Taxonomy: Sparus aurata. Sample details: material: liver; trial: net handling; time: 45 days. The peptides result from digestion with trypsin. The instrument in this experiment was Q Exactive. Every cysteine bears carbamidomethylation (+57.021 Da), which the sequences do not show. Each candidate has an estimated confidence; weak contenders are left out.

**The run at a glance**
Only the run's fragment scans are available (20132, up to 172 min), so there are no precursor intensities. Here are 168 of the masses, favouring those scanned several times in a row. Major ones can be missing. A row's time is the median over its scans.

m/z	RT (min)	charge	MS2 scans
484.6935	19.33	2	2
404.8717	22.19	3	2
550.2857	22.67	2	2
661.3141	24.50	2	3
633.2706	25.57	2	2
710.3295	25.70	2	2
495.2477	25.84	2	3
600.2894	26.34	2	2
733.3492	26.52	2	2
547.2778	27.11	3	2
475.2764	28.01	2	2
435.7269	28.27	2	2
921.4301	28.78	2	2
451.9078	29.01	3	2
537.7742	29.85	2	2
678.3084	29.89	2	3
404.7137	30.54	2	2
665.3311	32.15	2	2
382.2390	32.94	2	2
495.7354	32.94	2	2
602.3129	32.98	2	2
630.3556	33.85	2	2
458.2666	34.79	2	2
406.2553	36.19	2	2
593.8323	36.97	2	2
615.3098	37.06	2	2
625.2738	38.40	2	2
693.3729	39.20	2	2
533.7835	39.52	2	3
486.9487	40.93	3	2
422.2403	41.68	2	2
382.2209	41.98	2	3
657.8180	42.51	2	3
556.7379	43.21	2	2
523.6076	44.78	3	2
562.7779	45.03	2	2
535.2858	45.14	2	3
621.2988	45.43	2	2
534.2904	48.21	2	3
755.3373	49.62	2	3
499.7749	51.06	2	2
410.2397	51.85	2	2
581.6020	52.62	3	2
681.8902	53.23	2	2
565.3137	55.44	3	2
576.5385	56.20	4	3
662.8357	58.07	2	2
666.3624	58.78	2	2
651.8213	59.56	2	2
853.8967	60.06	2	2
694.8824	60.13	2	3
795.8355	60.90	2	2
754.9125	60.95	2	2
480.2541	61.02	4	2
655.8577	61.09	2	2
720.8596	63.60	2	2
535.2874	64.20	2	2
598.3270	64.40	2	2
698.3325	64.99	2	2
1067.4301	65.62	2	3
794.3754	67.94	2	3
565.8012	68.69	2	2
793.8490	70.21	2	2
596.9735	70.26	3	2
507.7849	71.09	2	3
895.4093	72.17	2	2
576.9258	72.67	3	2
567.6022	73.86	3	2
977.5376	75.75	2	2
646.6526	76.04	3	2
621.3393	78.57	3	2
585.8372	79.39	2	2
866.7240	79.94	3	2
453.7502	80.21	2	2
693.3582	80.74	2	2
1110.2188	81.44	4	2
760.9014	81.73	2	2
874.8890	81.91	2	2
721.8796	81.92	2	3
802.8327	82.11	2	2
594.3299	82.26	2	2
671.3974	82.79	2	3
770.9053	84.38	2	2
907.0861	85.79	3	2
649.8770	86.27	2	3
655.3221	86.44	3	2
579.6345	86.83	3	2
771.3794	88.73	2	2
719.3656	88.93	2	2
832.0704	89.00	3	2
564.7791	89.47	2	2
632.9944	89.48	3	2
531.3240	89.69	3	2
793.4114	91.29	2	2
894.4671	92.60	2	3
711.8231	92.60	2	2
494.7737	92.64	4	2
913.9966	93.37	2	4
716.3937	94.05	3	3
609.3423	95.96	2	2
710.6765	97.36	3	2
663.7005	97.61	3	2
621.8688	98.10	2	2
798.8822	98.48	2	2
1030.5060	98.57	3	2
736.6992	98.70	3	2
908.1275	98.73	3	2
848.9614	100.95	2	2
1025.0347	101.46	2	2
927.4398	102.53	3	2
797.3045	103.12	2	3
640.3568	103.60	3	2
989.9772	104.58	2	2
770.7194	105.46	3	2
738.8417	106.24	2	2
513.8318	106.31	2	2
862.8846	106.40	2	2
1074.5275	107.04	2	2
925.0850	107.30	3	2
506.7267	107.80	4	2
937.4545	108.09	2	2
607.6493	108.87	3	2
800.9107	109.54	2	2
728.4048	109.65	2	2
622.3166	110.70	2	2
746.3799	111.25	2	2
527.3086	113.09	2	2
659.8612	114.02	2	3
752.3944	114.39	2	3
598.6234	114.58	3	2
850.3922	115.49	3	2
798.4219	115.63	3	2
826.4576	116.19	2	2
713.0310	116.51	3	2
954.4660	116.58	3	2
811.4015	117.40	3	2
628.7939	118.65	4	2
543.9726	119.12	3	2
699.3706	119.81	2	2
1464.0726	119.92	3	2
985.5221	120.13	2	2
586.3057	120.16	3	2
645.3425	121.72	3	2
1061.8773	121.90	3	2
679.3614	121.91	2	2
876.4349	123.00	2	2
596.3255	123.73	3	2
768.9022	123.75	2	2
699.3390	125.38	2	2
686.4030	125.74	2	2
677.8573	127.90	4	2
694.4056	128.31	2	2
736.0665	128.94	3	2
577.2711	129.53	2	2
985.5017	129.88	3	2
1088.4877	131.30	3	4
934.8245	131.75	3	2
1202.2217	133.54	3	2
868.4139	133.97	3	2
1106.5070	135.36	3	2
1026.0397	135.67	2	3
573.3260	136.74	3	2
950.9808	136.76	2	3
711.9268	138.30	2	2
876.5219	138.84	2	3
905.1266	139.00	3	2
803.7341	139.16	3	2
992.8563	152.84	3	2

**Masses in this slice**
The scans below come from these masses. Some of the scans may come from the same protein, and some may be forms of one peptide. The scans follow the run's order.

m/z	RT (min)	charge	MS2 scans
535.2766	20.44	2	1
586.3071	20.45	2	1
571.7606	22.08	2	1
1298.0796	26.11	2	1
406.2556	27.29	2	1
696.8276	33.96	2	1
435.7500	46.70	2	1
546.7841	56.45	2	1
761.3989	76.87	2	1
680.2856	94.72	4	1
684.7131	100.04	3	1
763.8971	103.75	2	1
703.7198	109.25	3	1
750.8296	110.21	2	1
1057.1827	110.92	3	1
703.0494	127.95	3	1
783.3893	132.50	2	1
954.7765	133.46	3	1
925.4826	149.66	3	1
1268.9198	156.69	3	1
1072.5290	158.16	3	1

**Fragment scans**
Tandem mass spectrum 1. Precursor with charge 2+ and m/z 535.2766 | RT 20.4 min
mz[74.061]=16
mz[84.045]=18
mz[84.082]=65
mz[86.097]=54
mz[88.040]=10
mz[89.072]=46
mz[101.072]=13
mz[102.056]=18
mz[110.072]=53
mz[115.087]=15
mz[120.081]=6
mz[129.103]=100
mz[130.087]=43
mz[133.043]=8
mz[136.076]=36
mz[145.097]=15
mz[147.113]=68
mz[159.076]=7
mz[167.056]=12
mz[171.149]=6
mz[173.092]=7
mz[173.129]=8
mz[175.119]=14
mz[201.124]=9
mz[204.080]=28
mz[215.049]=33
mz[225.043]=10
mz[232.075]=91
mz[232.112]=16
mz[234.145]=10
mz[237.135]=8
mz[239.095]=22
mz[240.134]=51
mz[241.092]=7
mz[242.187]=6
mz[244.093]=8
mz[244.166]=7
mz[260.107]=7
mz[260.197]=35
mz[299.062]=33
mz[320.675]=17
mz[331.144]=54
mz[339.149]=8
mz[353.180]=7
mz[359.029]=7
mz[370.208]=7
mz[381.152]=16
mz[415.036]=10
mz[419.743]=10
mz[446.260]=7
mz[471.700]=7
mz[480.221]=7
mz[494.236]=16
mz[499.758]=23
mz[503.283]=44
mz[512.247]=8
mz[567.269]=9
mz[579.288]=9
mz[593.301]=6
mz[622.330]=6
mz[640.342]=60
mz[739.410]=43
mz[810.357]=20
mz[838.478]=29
Potential peptides:
* ACVVHGGELK 0.99
Source protein: Sodium/potassium-transporting ATPase subunit alpha (ATP1A1, A0A671YXN3)
Assignments:
ion	m/z
immonium E-H2O	84.045
immonium K-NH3	84.082
immonium L/I	86.097
immonium E	102.056
immonium H	110.072
y1-H2O	129.103
y1-NH3	130.087
immonium C(cam)	133.043
y1	147.113
a2	204.080
b2	232.075
internal CV-CO	232.112
internal VH	237.135
y2-H2O	242.187
internal GGE	244.093
internal CV	260.107
y2	260.197
y6²⁺	320.675
b3	331.144
y7²⁺	370.208
internal HGGE	381.152
y8²⁺	419.743
y4	446.260
y9²⁺	499.758
y5	503.283
b5	567.269
y6-H2O	622.330
y6	640.342
y7	739.410
b8	810.357
y8	838.478

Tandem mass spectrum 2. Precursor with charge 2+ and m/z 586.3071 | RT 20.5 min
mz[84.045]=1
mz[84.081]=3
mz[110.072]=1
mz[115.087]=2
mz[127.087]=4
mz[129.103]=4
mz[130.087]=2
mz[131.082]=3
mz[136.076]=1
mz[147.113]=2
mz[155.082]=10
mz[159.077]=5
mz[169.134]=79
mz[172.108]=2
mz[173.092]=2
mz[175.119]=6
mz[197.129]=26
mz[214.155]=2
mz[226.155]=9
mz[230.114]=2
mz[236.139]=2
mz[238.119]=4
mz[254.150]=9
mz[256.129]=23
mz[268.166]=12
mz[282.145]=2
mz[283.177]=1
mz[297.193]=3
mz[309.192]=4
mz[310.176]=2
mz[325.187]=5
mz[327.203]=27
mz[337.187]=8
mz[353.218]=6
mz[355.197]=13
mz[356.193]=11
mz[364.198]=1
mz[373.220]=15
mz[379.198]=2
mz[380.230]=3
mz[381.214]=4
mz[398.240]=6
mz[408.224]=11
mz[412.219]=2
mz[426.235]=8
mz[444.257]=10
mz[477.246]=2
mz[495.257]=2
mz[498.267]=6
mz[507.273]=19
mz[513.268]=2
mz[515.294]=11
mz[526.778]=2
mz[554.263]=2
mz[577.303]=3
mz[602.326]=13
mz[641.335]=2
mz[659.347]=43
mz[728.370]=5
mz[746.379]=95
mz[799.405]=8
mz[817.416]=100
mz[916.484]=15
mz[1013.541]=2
Potential peptides:
* TGPVASGSAAPTR 0.99
Source protein: Adenylyl cyclase-associated protein (CAP1, A0A671U7N5)
Assignments:
ion	m/z
internal GP-CO	127.087
a2	131.082
internal GP	155.082
b2	159.077
internal PV-CO	169.134
y1	175.119
internal PV	197.129
internal SAA	230.114
b3-H2O	238.119
internal GPV	254.150
b3	256.129
internal PVA	268.166
internal GPVA	325.187
a4	327.203
b4-H2O	337.187
b4	355.197
y3-NH3	356.193
y3	373.220
a5	398.240
b5-H2O	408.224
internal PVASG	412.219
b5	426.235
y4	444.257
b6-H2O	495.257
y5-NH3	498.267
y11²⁺	507.273
b6	513.268
y5	515.294
y12-H2O²⁺	526.778
p-H2O²⁺	577.303
y6	602.326
y7-H2O	641.335
y7	659.347
y8	746.379
y9	817.416
y10	916.484
y11	1013.541

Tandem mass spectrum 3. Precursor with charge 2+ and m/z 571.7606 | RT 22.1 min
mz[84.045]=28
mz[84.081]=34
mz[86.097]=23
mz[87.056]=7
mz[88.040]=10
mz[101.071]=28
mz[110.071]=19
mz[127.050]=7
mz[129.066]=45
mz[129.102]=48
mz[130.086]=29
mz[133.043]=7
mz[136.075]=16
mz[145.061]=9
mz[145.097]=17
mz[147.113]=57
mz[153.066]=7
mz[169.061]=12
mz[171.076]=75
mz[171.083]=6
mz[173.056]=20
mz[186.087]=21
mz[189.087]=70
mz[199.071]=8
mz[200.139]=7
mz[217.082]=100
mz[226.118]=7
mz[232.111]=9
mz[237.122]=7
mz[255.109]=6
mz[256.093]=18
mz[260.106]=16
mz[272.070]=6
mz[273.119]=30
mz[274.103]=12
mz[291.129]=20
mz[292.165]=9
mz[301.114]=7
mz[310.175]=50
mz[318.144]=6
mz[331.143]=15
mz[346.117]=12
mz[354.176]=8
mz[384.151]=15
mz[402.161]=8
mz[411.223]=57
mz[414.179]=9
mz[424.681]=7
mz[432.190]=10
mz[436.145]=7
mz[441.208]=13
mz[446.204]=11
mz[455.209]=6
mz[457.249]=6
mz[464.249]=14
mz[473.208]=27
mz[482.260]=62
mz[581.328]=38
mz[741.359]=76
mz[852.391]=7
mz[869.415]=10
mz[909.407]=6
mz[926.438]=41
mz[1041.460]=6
Potential peptides:
* TDGQCVATYK 0.99
Source protein: Aminoacyl tRNA synthetase complex interacting multifunctional protein 1a (AIMP1, A0A671WZG6)
Assignments:
ion	m/z
immonium Q-NH3	84.045
immonium K-NH3	84.081
immonium D	88.040
immonium Q	101.071
y1-H2O	129.102
y1-NH3	130.086
immonium C(cam)	133.043
immonium Y	136.075
internal DG-CO	145.061
y1	147.113
internal DG	173.056
internal GQ	186.087
a2	189.087
b2-H2O	199.071
b2	217.082
internal CV-CO	232.111
b3-H2O	256.093
internal CV	260.106
b3	274.103
y2-H2O	292.165
internal DGQ	301.114
y2	310.175
internal CVA	331.143
internal GQC	346.117
b4-H2O	384.151
b4	402.161
y3	411.223
internal CVAT	432.190
y8-NH3²⁺	455.209
y4-H2O	464.249
y4	482.260
y5	581.328
y6	741.359
y7-NH3	852.391
y7	869.415
y8-NH3	909.407
y8	926.438
y9	1041.460

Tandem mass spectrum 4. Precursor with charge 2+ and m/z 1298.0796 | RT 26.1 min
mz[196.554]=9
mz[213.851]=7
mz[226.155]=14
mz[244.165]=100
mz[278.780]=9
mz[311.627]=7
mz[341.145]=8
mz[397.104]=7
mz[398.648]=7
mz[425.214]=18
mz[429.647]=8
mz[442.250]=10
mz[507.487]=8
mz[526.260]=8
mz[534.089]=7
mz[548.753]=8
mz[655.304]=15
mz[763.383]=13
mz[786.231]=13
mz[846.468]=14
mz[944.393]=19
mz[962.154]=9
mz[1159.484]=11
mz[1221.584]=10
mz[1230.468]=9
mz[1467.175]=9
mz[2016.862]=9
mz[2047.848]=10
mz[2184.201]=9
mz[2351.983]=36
Potential peptides:
* STVHTESSDSQSQSIEETTTTDPK 0.90
Source protein: Hypoxia up-regulated protein 1 (HYOU1, A0A671VD86)
Assignments:
ion	m/z
y2-H2O	226.155
y2	244.165
b4	425.214
b5	526.260
b6	655.304
y7	763.383
b9	944.393
b11	1159.484
y11	1221.584
b19-H2O	2016.862
b22	2351.983

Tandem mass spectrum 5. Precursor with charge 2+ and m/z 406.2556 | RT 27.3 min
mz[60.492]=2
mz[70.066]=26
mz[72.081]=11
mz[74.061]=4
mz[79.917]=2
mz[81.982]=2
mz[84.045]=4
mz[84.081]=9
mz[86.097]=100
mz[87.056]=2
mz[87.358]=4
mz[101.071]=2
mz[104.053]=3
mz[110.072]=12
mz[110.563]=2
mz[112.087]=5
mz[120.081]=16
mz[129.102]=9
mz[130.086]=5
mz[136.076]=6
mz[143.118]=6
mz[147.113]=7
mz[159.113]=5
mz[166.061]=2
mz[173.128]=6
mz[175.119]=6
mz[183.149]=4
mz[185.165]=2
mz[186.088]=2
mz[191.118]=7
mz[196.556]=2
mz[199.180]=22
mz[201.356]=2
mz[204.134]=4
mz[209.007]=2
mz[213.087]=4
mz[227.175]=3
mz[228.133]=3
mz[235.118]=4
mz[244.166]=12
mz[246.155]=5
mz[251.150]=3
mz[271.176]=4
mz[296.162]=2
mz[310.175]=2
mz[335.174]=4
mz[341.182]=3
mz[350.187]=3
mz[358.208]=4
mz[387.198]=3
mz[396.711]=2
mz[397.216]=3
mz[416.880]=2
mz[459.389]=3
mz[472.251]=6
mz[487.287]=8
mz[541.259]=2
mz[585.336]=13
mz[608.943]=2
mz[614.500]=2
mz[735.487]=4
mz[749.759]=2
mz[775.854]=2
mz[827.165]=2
Potential peptides:
* IILNNPK 0.98
Source protein: Enoyl-CoA hydratase domain-containing protein 3, mitochondrial (ECHDC3, A0A671XYS3)
Assignments:
ion	m/z
immonium P	70.066
immonium K-NH3	84.081
immonium L/I	86.097
immonium N	87.056
y1-H2O	129.102
y1-NH3	130.086
y1	147.113
a2	199.180
b2	227.175
internal LN	228.133
y2	244.166
y3-NH3	341.182
y3	358.208
y4	472.251
y5	585.336

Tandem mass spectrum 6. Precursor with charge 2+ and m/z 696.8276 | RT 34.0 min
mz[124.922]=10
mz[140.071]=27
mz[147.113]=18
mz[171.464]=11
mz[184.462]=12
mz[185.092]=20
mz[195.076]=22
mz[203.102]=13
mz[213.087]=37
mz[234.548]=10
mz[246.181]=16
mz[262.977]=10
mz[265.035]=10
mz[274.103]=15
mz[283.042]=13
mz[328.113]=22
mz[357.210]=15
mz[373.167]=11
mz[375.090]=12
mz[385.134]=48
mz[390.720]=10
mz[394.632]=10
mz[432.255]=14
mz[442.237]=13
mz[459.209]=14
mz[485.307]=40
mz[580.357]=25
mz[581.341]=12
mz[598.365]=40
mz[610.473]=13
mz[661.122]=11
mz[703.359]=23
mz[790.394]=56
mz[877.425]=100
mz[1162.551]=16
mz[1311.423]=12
Potential peptides:
* ETDGLSSAQEEVK 0.99
Source protein: Transmembrane protein 41B (TMEM41B, A0A671W781)
Assignments:
ion	m/z
y1	147.113
a2	203.102
b2-H2O	213.087
y2	246.181
internal TDG	274.103
b3-H2O	328.113
y3-H2O	357.210
b4-H2O	385.134
y6	703.359
y7	790.394
y8	877.425
y11	1162.551

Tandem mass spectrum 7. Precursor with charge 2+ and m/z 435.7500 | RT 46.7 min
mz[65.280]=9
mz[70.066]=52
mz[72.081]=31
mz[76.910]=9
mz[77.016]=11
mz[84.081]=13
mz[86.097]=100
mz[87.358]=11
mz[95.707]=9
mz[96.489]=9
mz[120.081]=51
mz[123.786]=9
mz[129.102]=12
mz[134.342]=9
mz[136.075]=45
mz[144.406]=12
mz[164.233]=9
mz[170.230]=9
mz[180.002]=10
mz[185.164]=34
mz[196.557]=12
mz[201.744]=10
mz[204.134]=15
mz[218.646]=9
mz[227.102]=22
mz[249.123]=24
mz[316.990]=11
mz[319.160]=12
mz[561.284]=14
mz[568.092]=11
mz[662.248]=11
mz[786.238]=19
Potential peptides:
* PVLELDGK 0.45
* something unlisted 0.55
Source protein: Adenylyl cyclase-associated protein (CAP1, A0A671U7N5), if the peptide is right
Assignments:
ion	m/z
immonium P	70.066
immonium V	72.081
immonium K-NH3	84.081
immonium L/I	86.097
y1-H2O	129.102
y2	204.134
y3	319.160
y5	561.284

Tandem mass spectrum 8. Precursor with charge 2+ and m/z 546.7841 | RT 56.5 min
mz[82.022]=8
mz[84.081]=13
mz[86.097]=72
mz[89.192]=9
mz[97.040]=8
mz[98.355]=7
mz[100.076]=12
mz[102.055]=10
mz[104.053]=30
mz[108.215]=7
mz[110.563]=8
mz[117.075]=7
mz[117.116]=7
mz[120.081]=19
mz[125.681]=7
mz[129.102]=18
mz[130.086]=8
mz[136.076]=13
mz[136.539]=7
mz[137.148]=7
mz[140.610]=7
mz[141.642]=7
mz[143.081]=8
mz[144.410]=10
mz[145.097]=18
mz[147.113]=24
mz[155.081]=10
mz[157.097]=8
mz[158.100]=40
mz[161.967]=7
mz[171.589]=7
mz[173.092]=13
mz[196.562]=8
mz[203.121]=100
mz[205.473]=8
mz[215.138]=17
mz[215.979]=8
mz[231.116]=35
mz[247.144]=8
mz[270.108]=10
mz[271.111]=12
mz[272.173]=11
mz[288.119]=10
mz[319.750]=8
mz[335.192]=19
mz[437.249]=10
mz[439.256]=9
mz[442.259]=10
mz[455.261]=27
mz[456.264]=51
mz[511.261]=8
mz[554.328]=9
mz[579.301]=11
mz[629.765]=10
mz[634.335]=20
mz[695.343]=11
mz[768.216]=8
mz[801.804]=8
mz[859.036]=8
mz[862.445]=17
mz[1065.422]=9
Potential peptides:
* MVLDGEISTK 0.90
Source protein: Alpha-aminoadipic semialdehyde synthase, mitochondrial (AASS, A0A671V066)
Assignments:
ion	m/z
immonium K-NH3	84.081
immonium L/I	86.097
immonium E	102.055
immonium M	104.053
y1-H2O	129.102
y1-NH3	130.086
y1	147.113
a2	203.121
b2	231.116
y3	335.192
y6	634.335
y8	862.445

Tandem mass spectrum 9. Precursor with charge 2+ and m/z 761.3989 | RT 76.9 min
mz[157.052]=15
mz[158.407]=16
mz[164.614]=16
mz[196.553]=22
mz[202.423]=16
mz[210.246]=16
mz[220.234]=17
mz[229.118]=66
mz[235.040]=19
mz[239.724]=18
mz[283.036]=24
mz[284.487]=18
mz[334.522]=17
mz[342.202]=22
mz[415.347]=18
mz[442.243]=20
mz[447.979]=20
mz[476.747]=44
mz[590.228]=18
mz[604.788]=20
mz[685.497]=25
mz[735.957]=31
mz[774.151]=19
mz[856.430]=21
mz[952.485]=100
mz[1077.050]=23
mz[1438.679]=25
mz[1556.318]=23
Potential peptides:
* VEILDPPSGAVPGDR 0.60
* something unlisted 0.40
Source protein: Aminoacyl tRNA synthetase complex interacting multifunctional protein 1a (AIMP1, A0A671WZG6), if the peptide is right
Assignments:
ion	m/z
b2	229.118
b3	342.202
y10²⁺	476.747
y10	952.485

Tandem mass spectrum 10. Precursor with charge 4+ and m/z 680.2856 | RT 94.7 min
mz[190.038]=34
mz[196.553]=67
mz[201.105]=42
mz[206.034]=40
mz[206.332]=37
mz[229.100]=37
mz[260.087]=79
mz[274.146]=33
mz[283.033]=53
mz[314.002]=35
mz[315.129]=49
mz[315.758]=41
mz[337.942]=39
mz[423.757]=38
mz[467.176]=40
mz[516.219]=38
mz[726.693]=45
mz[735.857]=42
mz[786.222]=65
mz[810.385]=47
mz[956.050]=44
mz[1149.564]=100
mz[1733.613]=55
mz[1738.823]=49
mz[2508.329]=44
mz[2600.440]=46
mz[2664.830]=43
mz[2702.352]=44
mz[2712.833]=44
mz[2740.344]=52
Potential peptides:
* SDGMYDPMEYENHPELYTSHFR 0.60
* something unlisted 0.40
Source protein: Alpha-aminoadipic semialdehyde synthase, mitochondrial (AASS, A0A671V066), if the peptide is right
Assignments:
ion	m/z
b3	260.087
y6	810.385
y9	1149.564

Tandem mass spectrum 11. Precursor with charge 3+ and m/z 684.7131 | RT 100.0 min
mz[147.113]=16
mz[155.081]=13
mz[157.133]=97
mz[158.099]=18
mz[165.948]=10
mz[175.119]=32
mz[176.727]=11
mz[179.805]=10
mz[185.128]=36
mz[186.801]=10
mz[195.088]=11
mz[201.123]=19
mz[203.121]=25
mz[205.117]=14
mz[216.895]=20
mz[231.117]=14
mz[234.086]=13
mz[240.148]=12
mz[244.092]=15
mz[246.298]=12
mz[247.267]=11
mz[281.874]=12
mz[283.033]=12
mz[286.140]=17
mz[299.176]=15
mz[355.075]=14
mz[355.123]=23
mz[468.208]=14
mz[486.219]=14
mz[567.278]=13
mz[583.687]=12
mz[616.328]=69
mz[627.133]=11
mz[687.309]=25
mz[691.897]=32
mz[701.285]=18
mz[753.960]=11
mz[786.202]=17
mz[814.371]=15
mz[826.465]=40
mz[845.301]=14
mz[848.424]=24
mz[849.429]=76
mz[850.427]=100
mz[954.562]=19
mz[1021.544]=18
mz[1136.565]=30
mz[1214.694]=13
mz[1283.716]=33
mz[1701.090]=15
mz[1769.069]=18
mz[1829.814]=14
Potential peptides:
* AIEDQLVTDIKPIPGSIDK 0.90
Source protein: RNA helicase (LOC115578451, A0A671Z2Y9)
Assignments:
ion	m/z
y1	147.113
a2	157.133
b2	185.128
internal IEDQ	486.219
y6	616.328
y13²⁺	691.897
y8	826.465
y9	954.562
y12	1283.716

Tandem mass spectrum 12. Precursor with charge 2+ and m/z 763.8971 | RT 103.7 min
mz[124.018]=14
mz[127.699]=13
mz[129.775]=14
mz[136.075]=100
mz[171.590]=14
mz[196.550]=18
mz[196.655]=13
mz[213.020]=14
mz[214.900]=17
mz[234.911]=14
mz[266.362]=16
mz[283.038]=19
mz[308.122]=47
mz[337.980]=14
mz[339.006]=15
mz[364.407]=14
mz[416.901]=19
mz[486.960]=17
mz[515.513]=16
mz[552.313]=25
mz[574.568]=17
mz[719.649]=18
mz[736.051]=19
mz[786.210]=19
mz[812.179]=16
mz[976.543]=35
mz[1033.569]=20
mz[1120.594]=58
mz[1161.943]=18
Potential peptides:
* SGYVSGPVVEYLTR 0.90
Source protein: Alpha-aminoadipic semialdehyde synthase, mitochondrial (AASS, A0A671V066)
Assignments:
ion	m/z
immonium Y	136.075
b3	308.122
y4	552.313
y8	976.543
y9	1033.569
y10	1120.594

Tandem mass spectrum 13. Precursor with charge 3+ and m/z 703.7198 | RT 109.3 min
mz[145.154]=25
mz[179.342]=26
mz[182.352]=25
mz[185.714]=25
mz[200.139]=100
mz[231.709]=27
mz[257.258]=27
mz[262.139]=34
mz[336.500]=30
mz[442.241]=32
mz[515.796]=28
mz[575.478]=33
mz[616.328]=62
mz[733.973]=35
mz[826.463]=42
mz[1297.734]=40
Potential peptides:
* NIEDQLVTEIKPIPGSIDK 0.60
* something unlisted 0.40
Source protein: a variant or close relative of RNA helicase (LOC115578451, A0A671Z2Y9), if the peptide is right
Assignments:
ion	m/z
a2	200.139
y2	262.139
y6	616.328
y8	826.463
y12	1297.734

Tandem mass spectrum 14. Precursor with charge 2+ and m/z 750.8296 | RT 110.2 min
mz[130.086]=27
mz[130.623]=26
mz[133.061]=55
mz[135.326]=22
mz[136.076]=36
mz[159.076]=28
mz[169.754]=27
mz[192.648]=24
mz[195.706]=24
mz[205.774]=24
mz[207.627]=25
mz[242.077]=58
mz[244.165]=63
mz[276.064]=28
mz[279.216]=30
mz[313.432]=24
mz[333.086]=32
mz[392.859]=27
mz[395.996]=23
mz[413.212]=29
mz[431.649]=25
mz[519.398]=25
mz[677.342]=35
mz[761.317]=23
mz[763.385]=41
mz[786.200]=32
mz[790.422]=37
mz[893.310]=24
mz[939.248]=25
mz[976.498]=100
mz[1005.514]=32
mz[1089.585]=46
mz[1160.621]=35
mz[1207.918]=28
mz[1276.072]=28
Potential peptides:
* DCGYEISMGLMPK 0.90
Source protein: Alpha-aminoadipic semialdehyde synthase, mitochondrial (AASS, A0A671V066)
Assignments:
ion	m/z
y1-NH3	130.086
immonium Y	136.076
y2	244.165
b2	276.064
b3	333.086
y7	763.385
y9	1005.514
Likely co-fragmented peptide: VNQAIWLLCTGAR (2+), giving b4 413.212, y6 677.342, y7 790.422, y8 976.498, y9 1089.585, y10 1160.621

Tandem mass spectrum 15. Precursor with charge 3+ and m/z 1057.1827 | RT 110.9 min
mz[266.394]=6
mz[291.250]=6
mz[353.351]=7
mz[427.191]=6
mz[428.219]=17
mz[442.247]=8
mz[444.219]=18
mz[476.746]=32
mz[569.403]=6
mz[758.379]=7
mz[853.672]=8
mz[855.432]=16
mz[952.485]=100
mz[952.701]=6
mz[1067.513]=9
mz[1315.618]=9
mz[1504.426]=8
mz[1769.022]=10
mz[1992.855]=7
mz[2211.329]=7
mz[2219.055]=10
Potential peptides:
* GVVSQAMVMCASSPDKVEILDPPSGAVPGDR 0.60
* something unlisted 0.40
Source protein: Aminoacyl tRNA synthetase complex interacting multifunctional protein 1a (AIMP1, A0A671WZG6), if the peptide is right
Assignments:
ion	m/z
y4-NH3	427.191
y9²⁺	428.219
y4	444.219
y10²⁺	476.746
y8	758.379
y9	855.432
y10	952.485
y11	1067.513

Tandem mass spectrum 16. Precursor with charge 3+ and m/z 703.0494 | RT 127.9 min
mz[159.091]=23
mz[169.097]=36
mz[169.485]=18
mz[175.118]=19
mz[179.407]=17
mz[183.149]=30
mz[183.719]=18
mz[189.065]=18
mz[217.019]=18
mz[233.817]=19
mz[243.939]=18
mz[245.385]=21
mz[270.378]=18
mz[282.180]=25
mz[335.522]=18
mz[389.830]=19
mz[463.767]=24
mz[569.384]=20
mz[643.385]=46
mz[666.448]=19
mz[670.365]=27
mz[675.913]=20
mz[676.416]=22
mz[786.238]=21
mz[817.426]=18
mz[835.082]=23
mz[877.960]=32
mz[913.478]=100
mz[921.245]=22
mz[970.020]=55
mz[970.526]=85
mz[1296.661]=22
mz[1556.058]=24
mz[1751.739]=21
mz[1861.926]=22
Potential peptides:
* APLACEDLLRPLDQLNLR 0.90
Source protein: Uncharacterized protein (A0A671U2D9)
Assignments:
ion	m/z
b2	169.097
y1	175.118
b3	282.180
y5	643.385
y11²⁺	675.913
y11²⁺ M+1	676.416
y14²⁺	877.960
y15²⁺	913.478
y16²⁺	970.020
y16²⁺ M+1	970.526

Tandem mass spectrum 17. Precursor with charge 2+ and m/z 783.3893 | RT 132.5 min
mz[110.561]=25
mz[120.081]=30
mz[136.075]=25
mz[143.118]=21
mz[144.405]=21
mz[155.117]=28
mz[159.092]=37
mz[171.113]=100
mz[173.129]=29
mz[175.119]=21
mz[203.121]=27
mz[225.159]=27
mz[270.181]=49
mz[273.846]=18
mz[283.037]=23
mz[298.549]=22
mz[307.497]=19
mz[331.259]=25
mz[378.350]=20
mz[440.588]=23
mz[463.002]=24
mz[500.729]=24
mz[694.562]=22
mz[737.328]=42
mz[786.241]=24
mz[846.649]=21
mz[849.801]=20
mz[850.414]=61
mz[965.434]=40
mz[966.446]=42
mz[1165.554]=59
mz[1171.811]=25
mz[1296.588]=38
Potential peptides:
* VAVMSLDLGSEWMK 0.90
Source protein: Hypoxia up-regulated protein 1 (HYOU1, A0A671VD86)
Assignments:
ion	m/z
a2	143.118
immonium W	159.092
b2	171.113
b3	270.181
y6	737.328
y7	850.414
y8	965.434
y8 M+1	966.446
y10	1165.554
y11	1296.588

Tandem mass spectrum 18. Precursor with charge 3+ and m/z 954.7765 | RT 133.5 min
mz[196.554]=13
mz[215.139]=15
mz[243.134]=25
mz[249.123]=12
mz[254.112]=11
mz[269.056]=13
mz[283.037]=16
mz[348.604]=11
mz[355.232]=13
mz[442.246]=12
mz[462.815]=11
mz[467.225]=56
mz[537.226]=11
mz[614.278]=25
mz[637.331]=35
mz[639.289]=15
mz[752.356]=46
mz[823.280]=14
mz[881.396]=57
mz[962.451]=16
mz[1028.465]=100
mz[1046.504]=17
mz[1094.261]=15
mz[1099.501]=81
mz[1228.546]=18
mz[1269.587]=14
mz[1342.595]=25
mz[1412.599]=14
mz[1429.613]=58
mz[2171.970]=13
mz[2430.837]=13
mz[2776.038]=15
Potential peptides:
* ELLCTQMGLSP(+15.99)SVSNEAFEDAVYER via the M+1 peak 0.55
* ELLCTQM(+15.99)GLSPSVSNEAFEDAVYER via the M+1 peak 0.35
Localization is not certain.
Source protein: Alpha-aminoadipic semialdehyde synthase, mitochondrial (AASS, A0A671V066)
Assignments (top candidate):
ion	m/z
a2	215.139
b2	243.134
y3	467.225
y5	637.331
y6	752.356
y7	881.396
y8	1028.465
b9	1046.504
y9	1099.501
y10	1228.546
y11	1342.595
y12-NH3	1412.599
y12	1429.613

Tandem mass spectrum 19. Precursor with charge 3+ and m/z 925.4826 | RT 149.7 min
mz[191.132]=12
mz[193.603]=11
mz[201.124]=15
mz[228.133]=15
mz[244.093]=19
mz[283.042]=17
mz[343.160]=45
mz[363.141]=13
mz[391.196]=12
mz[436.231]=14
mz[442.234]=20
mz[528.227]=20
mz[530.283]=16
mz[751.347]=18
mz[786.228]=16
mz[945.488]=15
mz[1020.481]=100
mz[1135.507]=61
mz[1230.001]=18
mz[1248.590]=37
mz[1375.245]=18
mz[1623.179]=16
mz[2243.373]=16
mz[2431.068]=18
Potential peptides:
* ISEDITVTLVLNDILDPTADDVTSSK 0.60
* something unlisted 0.40
Source protein: Hypoxia up-regulated protein 1 (HYOU1, A0A671VD86), if the peptide is right
Assignments:
ion	m/z
b2	201.124
internal LN	228.133
internal LND	343.160
y7	751.347
y10	1020.481
y11	1135.507
y12	1248.590

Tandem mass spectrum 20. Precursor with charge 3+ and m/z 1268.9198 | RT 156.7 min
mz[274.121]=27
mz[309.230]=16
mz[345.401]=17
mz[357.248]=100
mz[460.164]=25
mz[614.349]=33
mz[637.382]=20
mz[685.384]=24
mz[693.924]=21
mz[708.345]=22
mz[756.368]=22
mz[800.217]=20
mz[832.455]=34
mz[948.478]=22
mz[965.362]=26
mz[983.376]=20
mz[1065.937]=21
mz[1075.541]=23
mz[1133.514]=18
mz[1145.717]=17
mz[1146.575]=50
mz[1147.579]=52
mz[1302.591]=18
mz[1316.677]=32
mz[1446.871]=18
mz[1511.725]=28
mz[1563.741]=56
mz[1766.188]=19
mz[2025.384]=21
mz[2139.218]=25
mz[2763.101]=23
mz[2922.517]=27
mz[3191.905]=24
Potential peptides:
* NSEEMQYTPEELLGMVLNYSCGLAQDFAEQPIK 0.90
Source protein: Hypoxia up-regulated protein 1 (HYOU1, A0A671VD86)
Assignments:
ion	m/z
y3	357.248
b4	460.164
y5	614.349
y6	685.384
y7	832.455
b8-H2O	965.362
b8	983.376
y9	1075.541
y10	1146.575
y10 M+1	1147.579
y12	1316.677
y14	1563.741

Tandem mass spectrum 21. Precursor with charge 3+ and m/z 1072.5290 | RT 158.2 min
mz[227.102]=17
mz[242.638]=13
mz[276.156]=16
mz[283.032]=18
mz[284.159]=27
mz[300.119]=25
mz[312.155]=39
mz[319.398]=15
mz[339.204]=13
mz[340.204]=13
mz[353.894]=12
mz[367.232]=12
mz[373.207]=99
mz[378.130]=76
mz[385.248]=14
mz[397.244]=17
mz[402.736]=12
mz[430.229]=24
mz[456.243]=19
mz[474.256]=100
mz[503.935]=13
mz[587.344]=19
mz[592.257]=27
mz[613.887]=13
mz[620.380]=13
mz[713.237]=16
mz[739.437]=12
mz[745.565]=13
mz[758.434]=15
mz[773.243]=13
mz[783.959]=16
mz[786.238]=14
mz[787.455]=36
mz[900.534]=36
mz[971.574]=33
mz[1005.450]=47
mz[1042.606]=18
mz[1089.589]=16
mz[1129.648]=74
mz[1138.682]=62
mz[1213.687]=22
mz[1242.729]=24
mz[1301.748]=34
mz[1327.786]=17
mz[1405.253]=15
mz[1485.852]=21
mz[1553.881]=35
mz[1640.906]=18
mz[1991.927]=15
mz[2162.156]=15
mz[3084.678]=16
Potential peptides:
* DDFLTGDQLMFEYSPDVISAALSLLTPEK 0.99
Source protein: Nardilysin convertase (NRDC, A0A671YTR9)
Assignments:
ion	m/z
internal PE	227.102
y2	276.156
internal SPD	300.119
internal PDV	312.155
y3	373.207
b3	378.130
y4-H2O	456.243
y4	474.256
y5	587.344
b5	592.257
y7	787.455
y8	900.534
y9	971.574
b9	1005.450
y10	1042.606
y11	1129.648
y12	1242.729
y15	1553.881
y16	1640.906

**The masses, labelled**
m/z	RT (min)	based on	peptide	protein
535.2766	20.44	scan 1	ACVVHGGELK	ATP1A1
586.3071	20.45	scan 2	TGPVASGSAAPTR	CAP1
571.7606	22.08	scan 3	TDGQCVATYK	AIMP1
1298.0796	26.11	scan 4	STVHTESSDSQSQSIEETTTTDPK	HYOU1
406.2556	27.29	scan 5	IILNNPK	ECHDC3
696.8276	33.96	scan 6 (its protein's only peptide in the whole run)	ETDGLSSAQEEVK	TMEM41B (rests on one peptide)
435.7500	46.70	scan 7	PVLELDGK (only a guess)	CAP1, if the peptide is right
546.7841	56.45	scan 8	MVLDGEISTK	AASS
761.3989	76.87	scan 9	VEILDPPSGAVPGDR (uncertain)	AIMP1, if the peptide is right
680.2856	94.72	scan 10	SDGMYDPMEYENHPELYTSHFR (uncertain)	AASS, if the peptide is right
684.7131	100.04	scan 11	AIEDQLVTDIKPIPGSIDK	RNA helicase (A0A671Z2Y9)
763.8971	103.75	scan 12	SGYVSGPVVEYLTR	AASS
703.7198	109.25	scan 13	NIEDQLVTEIKPIPGSIDK (uncertain)	a variant or close relative of RNA helicase (A0A671Z2Y9), if the peptide is right
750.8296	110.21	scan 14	DCGYEISMGLMPK	AASS
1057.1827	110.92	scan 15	GVVSQAMVMCASSPDKVEILDPPSGAVPGDR (uncertain)	AIMP1, if the peptide is right
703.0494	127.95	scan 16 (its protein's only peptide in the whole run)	APLACEDLLRPLDQLNLR	Uncharacterized protein (A0A671U2D9) (rests on one peptide)
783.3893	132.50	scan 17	VAVMSLDLGSEWMK	HYOU1
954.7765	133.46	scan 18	ELLCTQMGLSP(+15.99)SVSNEAFEDAVYER via the M+1 peak (site uncertain)	AASS
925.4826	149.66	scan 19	ISEDITVTLVLNDILDPTADDVTSSK (uncertain)	HYOU1, if the peptide is right
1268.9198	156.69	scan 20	NSEEMQYTPEELLGMVLNYSCGLAQDFAEQPIK	HYOU1
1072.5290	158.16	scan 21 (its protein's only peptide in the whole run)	DDFLTGDQLMFEYSPDVISAALSLLTPEK	NRDC (rests on one peptide)

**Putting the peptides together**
- Scans 4, 17 and 20: 3 peptides of Hypoxia up-regulated protein 1 (HYOU1, A0A671VD86). These scans cover residues 26-39, 131-163 and 953-976 of its 989 residues. Scan 19 may belong here too.
- Scans 8, 12, 14 and 18: 4 peptides of Alpha-aminoadipic semialdehyde synthase, mitochondrial (AASS, A0A671V066). These scans cover residues 203-215, 491-504, 766-790 and 888-897 of its 930 residues. Scan 10 may belong here too.